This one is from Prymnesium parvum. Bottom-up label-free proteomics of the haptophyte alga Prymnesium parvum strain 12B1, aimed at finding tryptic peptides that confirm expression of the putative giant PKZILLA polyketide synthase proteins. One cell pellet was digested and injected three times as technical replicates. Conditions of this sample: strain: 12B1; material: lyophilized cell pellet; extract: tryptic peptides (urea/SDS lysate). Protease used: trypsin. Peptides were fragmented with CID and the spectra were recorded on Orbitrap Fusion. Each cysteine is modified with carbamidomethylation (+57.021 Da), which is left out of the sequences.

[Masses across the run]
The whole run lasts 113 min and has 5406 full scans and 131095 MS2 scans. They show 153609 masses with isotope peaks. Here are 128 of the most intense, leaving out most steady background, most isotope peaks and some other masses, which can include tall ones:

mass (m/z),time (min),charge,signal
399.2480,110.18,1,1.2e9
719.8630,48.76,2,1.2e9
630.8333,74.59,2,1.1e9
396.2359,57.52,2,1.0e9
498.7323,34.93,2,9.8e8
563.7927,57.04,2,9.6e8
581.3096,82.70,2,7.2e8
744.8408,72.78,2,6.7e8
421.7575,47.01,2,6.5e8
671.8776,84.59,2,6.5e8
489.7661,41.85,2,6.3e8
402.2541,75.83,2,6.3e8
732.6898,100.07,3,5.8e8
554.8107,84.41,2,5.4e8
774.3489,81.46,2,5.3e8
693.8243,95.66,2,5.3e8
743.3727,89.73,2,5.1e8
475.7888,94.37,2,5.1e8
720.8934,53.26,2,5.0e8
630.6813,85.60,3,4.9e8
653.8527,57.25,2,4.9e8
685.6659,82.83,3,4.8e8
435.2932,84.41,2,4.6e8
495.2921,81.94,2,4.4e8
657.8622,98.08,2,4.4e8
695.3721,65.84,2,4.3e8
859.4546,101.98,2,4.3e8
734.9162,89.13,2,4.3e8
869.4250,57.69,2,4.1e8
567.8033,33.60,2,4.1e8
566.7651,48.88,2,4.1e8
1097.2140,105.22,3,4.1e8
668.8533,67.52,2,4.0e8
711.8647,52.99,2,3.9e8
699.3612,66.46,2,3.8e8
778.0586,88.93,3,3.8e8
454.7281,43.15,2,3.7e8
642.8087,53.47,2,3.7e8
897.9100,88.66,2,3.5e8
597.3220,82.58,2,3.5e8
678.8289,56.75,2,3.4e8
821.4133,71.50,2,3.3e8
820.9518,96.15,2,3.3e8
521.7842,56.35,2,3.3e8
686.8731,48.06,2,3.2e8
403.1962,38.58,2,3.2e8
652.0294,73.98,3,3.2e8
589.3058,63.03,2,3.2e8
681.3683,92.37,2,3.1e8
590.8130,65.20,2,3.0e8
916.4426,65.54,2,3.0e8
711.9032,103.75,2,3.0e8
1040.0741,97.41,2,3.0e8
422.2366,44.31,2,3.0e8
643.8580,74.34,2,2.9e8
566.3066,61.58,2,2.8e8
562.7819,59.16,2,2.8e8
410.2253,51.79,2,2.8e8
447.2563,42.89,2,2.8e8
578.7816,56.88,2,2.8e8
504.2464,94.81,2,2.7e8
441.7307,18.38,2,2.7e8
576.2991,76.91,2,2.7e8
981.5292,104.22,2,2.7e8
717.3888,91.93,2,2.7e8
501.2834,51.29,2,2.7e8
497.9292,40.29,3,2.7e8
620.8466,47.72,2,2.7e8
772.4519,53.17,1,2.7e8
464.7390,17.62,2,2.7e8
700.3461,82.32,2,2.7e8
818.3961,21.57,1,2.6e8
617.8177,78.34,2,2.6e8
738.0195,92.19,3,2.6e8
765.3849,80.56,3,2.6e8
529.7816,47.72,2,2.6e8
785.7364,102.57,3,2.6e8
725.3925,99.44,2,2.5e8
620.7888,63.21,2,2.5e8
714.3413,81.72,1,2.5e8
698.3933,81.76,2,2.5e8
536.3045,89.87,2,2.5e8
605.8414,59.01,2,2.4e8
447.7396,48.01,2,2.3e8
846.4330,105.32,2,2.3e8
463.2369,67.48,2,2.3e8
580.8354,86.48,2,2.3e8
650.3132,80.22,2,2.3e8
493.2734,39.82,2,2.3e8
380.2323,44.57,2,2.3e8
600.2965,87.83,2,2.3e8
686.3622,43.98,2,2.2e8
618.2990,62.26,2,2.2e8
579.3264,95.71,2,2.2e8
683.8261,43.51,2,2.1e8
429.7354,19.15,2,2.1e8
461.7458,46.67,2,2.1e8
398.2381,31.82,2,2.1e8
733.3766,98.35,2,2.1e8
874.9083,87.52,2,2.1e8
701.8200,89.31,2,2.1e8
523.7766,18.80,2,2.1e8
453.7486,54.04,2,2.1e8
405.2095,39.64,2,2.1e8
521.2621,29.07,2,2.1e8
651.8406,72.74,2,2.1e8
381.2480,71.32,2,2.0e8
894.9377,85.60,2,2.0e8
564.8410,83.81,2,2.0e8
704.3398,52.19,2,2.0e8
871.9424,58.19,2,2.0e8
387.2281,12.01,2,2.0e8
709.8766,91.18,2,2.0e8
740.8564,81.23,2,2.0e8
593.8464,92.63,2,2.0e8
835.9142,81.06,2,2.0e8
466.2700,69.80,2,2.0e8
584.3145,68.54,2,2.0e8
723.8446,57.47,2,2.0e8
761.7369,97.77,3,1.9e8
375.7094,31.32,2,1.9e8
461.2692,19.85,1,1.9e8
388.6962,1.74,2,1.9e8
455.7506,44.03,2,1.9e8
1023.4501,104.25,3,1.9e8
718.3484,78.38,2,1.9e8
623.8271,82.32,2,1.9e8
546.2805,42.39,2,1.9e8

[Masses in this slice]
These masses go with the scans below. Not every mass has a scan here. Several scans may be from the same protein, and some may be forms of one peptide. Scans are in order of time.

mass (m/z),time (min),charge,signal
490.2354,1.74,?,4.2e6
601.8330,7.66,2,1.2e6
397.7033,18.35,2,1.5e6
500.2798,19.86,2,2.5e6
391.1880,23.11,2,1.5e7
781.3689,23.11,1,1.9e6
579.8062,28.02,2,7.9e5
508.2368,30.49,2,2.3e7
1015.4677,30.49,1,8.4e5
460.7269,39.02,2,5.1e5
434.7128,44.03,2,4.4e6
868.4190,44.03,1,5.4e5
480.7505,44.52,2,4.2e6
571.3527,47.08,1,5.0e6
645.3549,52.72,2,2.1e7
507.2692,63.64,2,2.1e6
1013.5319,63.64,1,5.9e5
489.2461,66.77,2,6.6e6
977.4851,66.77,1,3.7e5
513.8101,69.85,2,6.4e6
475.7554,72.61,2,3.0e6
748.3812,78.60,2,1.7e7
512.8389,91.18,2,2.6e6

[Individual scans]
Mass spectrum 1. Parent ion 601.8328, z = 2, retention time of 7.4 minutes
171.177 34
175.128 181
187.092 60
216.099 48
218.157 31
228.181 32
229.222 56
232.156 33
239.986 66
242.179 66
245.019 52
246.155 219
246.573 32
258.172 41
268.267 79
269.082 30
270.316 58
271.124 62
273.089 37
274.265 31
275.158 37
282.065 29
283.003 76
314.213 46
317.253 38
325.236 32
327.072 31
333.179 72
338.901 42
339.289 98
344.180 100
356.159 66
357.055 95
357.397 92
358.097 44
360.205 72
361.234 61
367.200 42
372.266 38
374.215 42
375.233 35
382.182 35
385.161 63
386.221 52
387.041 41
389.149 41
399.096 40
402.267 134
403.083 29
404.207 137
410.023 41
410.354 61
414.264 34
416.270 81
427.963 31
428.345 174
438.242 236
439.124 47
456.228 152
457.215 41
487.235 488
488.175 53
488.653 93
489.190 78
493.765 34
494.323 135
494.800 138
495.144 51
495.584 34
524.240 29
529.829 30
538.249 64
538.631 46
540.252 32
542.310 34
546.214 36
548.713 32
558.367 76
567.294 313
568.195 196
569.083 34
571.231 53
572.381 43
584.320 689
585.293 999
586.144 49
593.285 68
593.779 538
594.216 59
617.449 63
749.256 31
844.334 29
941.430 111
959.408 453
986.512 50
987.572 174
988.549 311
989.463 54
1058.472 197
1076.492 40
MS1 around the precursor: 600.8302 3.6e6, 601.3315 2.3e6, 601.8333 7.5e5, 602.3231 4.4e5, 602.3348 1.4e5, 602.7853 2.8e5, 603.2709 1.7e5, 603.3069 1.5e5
Peptide: WATQSAAKLAR - possible
From: Pumilio domain-containing protein NOP9 (AB1Y20_004901, A0AB34J045), if the peptide is right
Matched peaks:
  246.155 y2+
  487.235 b4+
  558.367 y5+

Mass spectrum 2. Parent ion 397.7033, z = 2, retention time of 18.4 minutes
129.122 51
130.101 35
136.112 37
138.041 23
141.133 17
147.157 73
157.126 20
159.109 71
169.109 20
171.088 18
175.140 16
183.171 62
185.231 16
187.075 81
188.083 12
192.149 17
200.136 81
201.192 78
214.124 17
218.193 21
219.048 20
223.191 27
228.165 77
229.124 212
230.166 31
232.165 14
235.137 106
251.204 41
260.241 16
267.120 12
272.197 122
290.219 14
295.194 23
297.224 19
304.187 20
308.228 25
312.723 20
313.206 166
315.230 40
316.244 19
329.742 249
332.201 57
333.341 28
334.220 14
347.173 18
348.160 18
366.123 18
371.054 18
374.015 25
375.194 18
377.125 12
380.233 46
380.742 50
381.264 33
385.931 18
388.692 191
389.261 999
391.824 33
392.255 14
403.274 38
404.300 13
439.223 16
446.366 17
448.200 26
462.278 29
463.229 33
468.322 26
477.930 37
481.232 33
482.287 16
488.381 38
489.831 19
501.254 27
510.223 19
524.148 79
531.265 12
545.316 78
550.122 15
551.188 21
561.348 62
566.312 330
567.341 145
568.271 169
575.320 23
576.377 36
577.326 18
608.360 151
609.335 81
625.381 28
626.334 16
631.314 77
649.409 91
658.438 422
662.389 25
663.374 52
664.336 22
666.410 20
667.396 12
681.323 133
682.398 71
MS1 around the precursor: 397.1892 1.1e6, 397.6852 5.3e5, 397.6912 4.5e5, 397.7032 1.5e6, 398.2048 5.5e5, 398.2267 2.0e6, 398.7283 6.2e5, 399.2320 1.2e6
Peptide: IDYAGQK - probable
From: RRM domain-containing protein (AB1Y20_020853, A0AB34JYM3)
Matched peaks:
  229.124 b2+
  332.201 y3+
  463.229 b4+
  566.312 y5+

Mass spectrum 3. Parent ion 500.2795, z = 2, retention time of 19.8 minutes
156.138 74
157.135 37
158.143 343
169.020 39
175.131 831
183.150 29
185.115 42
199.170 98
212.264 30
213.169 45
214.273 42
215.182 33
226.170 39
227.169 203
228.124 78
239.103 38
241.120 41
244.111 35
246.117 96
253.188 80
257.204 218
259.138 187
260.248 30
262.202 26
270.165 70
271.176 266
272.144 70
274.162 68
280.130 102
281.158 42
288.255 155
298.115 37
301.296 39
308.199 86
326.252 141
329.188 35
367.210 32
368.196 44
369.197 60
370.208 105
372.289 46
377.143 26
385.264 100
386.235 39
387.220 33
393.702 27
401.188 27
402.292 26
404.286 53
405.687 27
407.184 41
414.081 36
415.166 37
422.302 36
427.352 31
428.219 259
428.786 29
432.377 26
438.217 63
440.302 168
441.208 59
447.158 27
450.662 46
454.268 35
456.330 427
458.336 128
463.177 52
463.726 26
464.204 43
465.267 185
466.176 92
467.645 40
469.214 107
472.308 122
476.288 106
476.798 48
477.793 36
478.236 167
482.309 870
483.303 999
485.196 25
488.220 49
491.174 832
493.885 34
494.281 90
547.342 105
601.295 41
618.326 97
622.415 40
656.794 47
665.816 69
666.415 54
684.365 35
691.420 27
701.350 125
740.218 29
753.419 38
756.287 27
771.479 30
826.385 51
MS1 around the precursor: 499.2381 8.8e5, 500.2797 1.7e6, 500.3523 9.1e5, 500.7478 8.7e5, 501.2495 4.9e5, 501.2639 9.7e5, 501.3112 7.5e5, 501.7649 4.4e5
Peptide: unidentified

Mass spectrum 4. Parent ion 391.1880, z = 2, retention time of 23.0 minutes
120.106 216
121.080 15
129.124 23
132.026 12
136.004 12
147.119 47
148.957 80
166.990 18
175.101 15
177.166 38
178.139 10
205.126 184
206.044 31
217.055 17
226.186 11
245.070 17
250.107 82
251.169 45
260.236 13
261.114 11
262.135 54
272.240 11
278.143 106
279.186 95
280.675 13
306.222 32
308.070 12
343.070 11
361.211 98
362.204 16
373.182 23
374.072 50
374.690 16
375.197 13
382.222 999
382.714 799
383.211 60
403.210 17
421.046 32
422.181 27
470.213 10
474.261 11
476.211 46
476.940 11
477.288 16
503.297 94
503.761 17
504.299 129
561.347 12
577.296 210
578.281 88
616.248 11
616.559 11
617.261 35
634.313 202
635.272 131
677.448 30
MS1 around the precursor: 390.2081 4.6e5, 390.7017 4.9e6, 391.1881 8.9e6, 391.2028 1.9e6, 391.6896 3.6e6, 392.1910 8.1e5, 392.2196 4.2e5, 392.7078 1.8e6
Peptide: FGTDVDK - confident
From: Tr-type G domain-containing protein (AB1Y20_000861, A0AB34K9V7)
Matched peaks:
  147.119 y1+
  262.135 y2+
  278.143 a3+
  361.211 y3+
  577.296 y5+
  617.261 b6-H2O+
  634.313 y6+
  635.272 b6+

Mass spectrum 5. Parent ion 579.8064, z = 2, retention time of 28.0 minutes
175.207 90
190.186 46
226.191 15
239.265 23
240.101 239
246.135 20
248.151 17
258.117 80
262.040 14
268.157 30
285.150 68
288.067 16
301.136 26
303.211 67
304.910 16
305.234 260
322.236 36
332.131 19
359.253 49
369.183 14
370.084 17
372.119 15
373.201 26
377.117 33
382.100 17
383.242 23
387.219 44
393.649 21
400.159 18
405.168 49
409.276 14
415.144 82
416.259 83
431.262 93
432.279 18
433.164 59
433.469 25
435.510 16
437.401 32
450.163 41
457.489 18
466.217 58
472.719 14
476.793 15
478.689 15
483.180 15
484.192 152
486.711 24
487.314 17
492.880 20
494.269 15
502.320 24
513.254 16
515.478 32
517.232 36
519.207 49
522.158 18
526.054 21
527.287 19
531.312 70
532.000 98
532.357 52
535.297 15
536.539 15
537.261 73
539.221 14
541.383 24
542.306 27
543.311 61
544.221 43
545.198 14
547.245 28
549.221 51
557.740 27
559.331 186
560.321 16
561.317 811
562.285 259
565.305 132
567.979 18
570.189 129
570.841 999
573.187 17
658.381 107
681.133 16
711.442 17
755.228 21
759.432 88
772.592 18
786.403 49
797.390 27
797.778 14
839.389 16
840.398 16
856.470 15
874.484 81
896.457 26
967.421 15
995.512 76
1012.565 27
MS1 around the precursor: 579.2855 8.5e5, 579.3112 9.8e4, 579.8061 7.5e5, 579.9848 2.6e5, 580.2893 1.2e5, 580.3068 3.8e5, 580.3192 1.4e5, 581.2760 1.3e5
Peptide: QGVDTVQQGVK - confident
From: Glycolipid transfer protein domain-containing protein (AB1Y20_017291, A0AB34JK37)
Matched peaks:
  285.150 b3+
  303.211 y3+
  431.262 y4+
  484.192 b5-NH3+
  542.306 y5-NH3+
  559.331 y5+
  658.381 y6+
  759.432 y7+
  839.389 b8-NH3+
  840.398 b8-NH3+ isotope
  856.470 y8-H2O+
  874.484 y8+
  995.512 b10-NH3+
  1012.565 y10-H2O+

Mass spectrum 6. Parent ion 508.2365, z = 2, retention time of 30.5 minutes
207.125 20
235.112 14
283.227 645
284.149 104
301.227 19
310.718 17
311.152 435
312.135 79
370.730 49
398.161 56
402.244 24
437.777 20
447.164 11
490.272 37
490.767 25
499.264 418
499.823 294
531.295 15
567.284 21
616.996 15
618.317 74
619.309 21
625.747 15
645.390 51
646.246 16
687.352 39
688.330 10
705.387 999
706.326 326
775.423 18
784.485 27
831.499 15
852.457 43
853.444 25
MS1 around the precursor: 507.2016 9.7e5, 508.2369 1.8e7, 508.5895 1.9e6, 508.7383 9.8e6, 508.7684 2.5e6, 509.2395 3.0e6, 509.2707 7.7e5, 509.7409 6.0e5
Peptide: YFSSETGPK - probable
From: Thioredoxin domain-containing protein (AB1Y20_016992, A0AB34IC41)
Matched peaks:
  398.161 b3+
  402.244 y4+
  531.295 y5+
  618.317 y6+
  687.352 y7-H2O+
  688.330 y7-NH3+

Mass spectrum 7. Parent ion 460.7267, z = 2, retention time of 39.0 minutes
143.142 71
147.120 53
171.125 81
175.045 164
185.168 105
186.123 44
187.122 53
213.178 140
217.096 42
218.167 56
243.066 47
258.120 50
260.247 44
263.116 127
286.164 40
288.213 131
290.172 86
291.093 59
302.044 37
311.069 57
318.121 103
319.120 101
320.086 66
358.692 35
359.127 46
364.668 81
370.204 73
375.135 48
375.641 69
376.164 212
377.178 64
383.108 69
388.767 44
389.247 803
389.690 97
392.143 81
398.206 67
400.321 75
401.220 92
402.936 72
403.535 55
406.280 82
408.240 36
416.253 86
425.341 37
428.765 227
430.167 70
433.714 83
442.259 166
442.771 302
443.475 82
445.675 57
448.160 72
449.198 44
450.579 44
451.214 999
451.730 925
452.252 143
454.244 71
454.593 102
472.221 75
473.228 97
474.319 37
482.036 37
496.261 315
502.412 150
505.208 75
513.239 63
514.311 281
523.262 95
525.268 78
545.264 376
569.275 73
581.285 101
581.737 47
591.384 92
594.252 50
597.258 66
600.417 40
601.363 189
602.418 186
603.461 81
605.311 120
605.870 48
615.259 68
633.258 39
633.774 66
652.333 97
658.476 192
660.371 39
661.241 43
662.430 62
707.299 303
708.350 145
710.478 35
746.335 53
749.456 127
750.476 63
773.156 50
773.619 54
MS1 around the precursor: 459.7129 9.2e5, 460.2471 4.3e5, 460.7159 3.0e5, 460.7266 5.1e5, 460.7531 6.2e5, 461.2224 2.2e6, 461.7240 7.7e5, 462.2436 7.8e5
Peptide: M(+15.99)DIEQLR - probable
From: Uncharacterized protein (AB1Y20_014834, A0AB34JZL4)
Matched peaks:
  288.213 y2+
  376.164 b3+
  416.253 y3+
  451.730 precursor-H2O++
  505.208 b4+
  615.259 b5-H2O+
  633.258 b5+
  746.335 b6+

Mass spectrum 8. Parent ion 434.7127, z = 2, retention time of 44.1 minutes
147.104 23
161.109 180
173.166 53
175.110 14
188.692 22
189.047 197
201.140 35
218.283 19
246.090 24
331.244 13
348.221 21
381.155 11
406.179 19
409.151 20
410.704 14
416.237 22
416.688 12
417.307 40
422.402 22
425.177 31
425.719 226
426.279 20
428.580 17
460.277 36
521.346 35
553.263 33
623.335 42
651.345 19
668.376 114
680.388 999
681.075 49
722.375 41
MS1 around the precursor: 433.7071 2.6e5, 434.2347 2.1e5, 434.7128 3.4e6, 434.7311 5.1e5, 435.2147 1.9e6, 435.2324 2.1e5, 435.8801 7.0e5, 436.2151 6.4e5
Peptide: GMGYELAK - confident
From: Protochlorophyllide reductase (AB1Y20_000445, A0AB34K4W9)
Matched peaks:
  246.090 b3+
  331.244 y3+
  381.155 a4+
  409.151 b4+
  425.719 precursor-H2O++
  460.277 y4+
  623.335 y5+
  680.388 y6+

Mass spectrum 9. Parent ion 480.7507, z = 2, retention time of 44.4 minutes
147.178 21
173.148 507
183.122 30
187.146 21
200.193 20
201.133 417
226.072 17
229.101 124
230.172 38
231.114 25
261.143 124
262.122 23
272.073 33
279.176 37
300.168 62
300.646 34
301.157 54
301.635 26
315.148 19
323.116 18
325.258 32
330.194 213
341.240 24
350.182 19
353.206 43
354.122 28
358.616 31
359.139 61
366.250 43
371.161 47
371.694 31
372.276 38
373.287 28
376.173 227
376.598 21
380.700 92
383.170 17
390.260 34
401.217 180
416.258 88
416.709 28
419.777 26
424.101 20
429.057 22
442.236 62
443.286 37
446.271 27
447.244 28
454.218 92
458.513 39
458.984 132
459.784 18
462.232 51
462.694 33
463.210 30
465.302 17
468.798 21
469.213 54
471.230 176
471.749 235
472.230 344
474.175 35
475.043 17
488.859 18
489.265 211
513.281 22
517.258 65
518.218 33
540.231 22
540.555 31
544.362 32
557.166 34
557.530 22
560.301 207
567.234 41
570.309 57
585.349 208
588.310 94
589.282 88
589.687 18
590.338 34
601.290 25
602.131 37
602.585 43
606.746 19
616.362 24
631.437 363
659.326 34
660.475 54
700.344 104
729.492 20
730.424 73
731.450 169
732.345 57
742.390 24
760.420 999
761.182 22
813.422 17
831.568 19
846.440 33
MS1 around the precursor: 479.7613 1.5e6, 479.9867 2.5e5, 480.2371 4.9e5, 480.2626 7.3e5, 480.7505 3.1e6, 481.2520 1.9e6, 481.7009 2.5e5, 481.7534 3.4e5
Peptide: SLEAALDNK - confident
From: Uncharacterized protein (AB1Y20_023197, A0AB34JER7)
Matched peaks:
  371.694 y7-H2O++
  376.173 y3+
  380.700 y7++
  401.217 b4+
  454.218 b5-H2O+
  471.749 precursor-H2O++
  472.230 b5+
  489.265 y4+
  560.301 y5+
  700.344 b7+
  742.390 y7-H2O+

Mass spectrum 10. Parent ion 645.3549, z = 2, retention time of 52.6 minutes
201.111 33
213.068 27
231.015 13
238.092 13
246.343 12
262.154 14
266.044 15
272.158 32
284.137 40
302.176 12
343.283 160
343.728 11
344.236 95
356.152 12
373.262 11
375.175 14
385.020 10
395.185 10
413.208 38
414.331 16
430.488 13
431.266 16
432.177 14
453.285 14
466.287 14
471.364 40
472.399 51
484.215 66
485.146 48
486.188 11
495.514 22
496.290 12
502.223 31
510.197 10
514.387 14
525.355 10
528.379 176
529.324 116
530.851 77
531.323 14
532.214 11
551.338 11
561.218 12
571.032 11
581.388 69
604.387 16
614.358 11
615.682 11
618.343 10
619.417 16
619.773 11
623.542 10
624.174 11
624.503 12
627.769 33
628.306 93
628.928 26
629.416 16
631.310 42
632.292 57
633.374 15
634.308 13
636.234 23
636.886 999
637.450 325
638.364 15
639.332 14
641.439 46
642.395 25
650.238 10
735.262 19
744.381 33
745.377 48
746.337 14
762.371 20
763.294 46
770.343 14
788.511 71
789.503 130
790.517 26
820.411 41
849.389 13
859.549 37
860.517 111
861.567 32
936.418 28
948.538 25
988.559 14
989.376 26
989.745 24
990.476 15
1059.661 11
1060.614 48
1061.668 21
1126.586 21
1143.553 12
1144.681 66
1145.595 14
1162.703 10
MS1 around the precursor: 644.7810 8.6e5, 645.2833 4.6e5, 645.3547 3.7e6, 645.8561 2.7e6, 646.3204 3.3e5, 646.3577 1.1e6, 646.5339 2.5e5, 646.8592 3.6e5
Peptide: ETAEAFLGKPVK - probable
From: Uncharacterized protein (AB1Y20_014575, A0AB34IES0)
Matched peaks:
  484.215 b5-H2O+
  502.223 b5+
  641.439 y6+
  744.381 b7-H2O+
  762.371 b7+
  788.511 y7+
  859.549 y8+
  1059.661 y10+
  1126.586 b11-NH3+

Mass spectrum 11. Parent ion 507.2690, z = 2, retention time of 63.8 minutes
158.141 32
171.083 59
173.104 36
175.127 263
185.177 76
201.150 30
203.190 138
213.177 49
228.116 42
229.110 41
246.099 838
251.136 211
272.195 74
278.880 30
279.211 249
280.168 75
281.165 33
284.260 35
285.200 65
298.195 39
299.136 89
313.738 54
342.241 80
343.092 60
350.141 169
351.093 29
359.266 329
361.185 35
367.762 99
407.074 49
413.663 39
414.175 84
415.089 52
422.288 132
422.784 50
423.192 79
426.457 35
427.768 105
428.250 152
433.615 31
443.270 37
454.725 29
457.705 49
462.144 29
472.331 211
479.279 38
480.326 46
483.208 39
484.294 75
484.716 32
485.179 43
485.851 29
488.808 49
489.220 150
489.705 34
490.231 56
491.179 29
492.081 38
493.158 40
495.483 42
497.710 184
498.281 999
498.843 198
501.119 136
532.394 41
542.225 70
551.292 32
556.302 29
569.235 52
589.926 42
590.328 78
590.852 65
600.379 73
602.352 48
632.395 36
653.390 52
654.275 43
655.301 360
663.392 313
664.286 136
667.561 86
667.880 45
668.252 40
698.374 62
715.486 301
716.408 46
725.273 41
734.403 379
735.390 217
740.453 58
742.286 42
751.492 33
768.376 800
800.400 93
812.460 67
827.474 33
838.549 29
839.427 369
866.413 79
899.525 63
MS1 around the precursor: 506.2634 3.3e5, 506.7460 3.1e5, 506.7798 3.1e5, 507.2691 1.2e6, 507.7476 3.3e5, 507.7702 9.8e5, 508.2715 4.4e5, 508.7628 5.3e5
Peptide: (+27.99)-AAQDQLLAR - probable
From: Fructose-bisphosphate aldolase (AB1Y20_009812, A0AB34K5M0)
Matched peaks:
  171.083 b2+
  299.136 b3+
  414.175 b4+
  472.331 y4+
  498.281 precursor-H2O++
  542.225 b5+
  600.379 y5+
  655.301 b6+
  698.374 y6-NH3+
  768.376 b7+
  839.427 b8+

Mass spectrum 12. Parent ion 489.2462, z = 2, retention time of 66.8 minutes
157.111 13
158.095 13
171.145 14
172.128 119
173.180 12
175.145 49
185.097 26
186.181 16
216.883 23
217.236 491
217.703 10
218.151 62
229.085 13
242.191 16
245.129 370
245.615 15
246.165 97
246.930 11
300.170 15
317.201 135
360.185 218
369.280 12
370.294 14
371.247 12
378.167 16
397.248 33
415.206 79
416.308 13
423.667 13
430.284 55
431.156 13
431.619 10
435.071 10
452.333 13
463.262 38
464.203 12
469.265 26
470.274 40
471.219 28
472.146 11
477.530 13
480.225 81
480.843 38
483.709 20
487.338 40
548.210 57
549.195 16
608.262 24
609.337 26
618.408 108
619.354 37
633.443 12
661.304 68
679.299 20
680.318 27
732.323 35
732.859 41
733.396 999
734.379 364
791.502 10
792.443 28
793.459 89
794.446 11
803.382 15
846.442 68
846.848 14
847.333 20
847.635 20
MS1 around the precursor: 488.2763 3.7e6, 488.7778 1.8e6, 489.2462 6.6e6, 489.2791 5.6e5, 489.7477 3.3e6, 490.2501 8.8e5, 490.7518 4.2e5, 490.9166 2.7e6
Peptide: MIDMGLAAR - confident
From: cGMP-dependent protein kinase (AB1Y20_012674, A0AB34ILH4)
Matched peaks:
  157.111 y1-H2O+
  158.095 y1-NH3+
  245.129 b2+
  246.165 y2+
  300.170 y3-NH3+
  317.201 y3+
  415.206 y8-NH3++
  430.284 y4+
  470.274 y5-NH3+
  480.225 precursor-H2O++
  548.210 b5+
  661.304 b6+
  732.323 b7+
  803.382 b8+
  846.442 y8+

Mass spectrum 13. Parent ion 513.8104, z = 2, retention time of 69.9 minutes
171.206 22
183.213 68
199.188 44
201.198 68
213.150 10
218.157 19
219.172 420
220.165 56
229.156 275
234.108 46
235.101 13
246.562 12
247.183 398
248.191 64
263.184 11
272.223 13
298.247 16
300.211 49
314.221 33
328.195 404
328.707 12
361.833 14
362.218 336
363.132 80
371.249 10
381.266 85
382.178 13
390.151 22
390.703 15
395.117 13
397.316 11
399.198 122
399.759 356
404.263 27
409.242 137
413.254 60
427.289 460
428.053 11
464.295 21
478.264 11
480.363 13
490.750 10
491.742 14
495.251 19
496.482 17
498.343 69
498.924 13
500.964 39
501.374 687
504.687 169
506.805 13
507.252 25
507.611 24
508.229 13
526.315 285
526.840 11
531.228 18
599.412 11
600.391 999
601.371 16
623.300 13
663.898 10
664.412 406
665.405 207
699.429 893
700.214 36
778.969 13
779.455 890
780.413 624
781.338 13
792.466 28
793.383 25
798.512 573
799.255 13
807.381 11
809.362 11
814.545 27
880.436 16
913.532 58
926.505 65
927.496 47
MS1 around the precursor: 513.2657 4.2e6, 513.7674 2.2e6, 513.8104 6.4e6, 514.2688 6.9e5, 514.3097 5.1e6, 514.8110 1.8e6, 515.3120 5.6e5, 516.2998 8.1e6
Peptide: LDVVVPSVAK - confident
From: Acyl-[acyl-carrier-protein] desaturase (AB1Y20_017947, A0AB34JQP6)
Matched peaks:
  218.157 y2+
  328.195 b3+
  399.759 y8++
  404.263 y4+
  409.242 b4-H2O+
  526.315 b5+
  600.391 y6+
  699.429 y7+
  798.512 y8+
  913.532 y9+

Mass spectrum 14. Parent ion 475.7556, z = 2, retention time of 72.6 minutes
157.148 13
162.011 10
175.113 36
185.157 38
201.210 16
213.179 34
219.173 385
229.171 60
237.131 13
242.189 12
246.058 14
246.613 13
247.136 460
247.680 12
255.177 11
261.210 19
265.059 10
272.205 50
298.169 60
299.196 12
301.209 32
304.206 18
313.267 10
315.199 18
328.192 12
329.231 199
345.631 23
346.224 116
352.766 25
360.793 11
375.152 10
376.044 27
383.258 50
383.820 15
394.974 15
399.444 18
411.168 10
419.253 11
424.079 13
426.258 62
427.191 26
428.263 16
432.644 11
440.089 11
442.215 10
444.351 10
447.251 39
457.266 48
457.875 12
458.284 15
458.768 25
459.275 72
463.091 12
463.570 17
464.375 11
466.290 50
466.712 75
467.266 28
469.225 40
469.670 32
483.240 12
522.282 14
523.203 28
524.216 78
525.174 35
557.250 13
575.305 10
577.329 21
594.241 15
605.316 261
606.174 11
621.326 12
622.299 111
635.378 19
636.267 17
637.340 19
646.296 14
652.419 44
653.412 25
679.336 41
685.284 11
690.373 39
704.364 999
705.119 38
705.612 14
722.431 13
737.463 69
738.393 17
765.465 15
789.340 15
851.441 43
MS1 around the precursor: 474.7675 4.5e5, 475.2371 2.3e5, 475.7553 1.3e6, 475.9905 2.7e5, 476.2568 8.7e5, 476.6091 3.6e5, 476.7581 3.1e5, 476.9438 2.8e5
Peptide: VFVEFGPR - confident
From: Uncharacterized protein (AB1Y20_012737, A0AB34ILH2)
Matched peaks:
  175.113 y1+
  247.136 b2+
  328.192 b3-H2O+
  346.224 b3+
  605.316 y5+
  622.299 b5+
  679.336 b6+
  704.364 y6+
  851.441 y7+

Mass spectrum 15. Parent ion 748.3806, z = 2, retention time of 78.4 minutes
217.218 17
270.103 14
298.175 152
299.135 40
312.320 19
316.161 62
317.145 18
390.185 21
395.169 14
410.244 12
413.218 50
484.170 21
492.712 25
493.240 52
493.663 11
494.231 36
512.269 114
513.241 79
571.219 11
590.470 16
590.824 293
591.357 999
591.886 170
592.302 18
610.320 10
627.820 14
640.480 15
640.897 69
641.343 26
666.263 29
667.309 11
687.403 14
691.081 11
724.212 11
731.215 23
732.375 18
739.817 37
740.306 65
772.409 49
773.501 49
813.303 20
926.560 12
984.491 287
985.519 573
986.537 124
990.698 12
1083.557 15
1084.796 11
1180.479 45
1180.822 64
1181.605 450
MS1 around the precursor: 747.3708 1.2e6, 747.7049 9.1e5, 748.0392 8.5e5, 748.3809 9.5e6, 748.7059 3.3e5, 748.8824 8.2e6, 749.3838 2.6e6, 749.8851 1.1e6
Peptide: DTVPVPDPDGLSGVK - probable
From: Thioredoxin domain-containing protein (AB1Y20_000819, A0AB34K6I6)
Matched peaks:
  270.103 internal PDG
  298.175 internal TVP
  316.161 b3+
  413.218 b4+
  512.269 b5+
  590.824 y12++
  772.409 y8+
  984.491 y10+
  1083.557 y11+

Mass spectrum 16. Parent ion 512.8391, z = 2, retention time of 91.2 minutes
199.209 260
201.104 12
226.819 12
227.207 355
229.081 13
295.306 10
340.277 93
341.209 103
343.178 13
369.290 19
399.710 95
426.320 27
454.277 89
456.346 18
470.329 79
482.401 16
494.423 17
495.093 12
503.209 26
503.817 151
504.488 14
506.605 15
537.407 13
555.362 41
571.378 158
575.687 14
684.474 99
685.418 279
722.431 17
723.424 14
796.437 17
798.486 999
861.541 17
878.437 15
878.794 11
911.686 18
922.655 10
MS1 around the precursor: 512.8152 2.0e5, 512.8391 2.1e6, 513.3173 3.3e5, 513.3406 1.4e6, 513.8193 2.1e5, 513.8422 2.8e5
Peptide: IINLTPLIK - confident
From: Cytochrome b5 domain-containing protein 1 (AB1Y20_001023, A0AB34KBE6)
Matched peaks:
  341.209 b3+
  470.329 y4+
  503.817 precursor-H2O++
  555.362 b5+
  571.378 y5+
  684.474 y6+
  798.486 y7+
  861.541 b8-NH3+

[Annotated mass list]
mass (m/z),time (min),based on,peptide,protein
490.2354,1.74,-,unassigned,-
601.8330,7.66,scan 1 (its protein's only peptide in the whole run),WATQSAAKLAR (only a guess),"Pumilio domain-containing protein NOP9 (A0AB34J045), if the peptide is right (rests on one peptide)"
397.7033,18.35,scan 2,IDYAGQK,RRM domain-containing protein (A0AB34JYM3)
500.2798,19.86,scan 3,unassigned,-
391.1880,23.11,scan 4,FGTDVDK,Tr-type G domain-containing protein (A0AB34K9V7)
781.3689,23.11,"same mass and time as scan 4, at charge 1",FGTDVDK,Tr-type G domain-containing protein (A0AB34K9V7)
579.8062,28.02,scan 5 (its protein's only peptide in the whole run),QGVDTVQQGVK,Glycolipid transfer protein domain-containing protein (A0AB34JK37) (rests on one peptide)
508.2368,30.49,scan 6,YFSSETGPK,Thioredoxin domain-containing protein (A0AB34IC41)
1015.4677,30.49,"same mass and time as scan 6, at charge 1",YFSSETGPK,Thioredoxin domain-containing protein (A0AB34IC41)
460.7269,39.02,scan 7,M(+15.99)DIEQLR,Uncharacterized protein (A0AB34JZL4)
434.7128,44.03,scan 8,GMGYELAK,Protochlorophyllide reductase (A0AB34K4W9)
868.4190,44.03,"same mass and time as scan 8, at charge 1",GMGYELAK,Protochlorophyllide reductase (A0AB34K4W9)
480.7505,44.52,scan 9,SLEAALDNK,Uncharacterized protein (A0AB34JER7)
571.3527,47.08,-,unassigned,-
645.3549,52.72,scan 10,ETAEAFLGKPVK,Uncharacterized protein (A0AB34IES0)
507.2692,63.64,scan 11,(+27.99)-AAQDQLLAR,Fructose-bisphosphate aldolase (A0AB34K5M0)
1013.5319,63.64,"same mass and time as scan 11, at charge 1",(+27.99)-AAQDQLLAR,Fructose-bisphosphate aldolase (A0AB34K5M0)
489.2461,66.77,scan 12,MIDMGLAAR,cGMP-dependent protein kinase (A0AB34ILH4)
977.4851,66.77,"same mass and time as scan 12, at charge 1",MIDMGLAAR,cGMP-dependent protein kinase (A0AB34ILH4)
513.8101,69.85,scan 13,LDVVVPSVAK,Acyl-[acyl-carrier-protein] desaturase (A0AB34JQP6)
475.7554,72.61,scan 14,VFVEFGPR,Uncharacterized protein (A0AB34ILH2)
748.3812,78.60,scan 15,DTVPVPDPDGLSGVK,Thioredoxin domain-containing protein (A0AB34K6I6)
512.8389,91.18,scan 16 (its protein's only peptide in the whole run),IINLTPLIK,Cytochrome b5 domain-containing protein 1 (A0AB34KBE6) (rests on one peptide)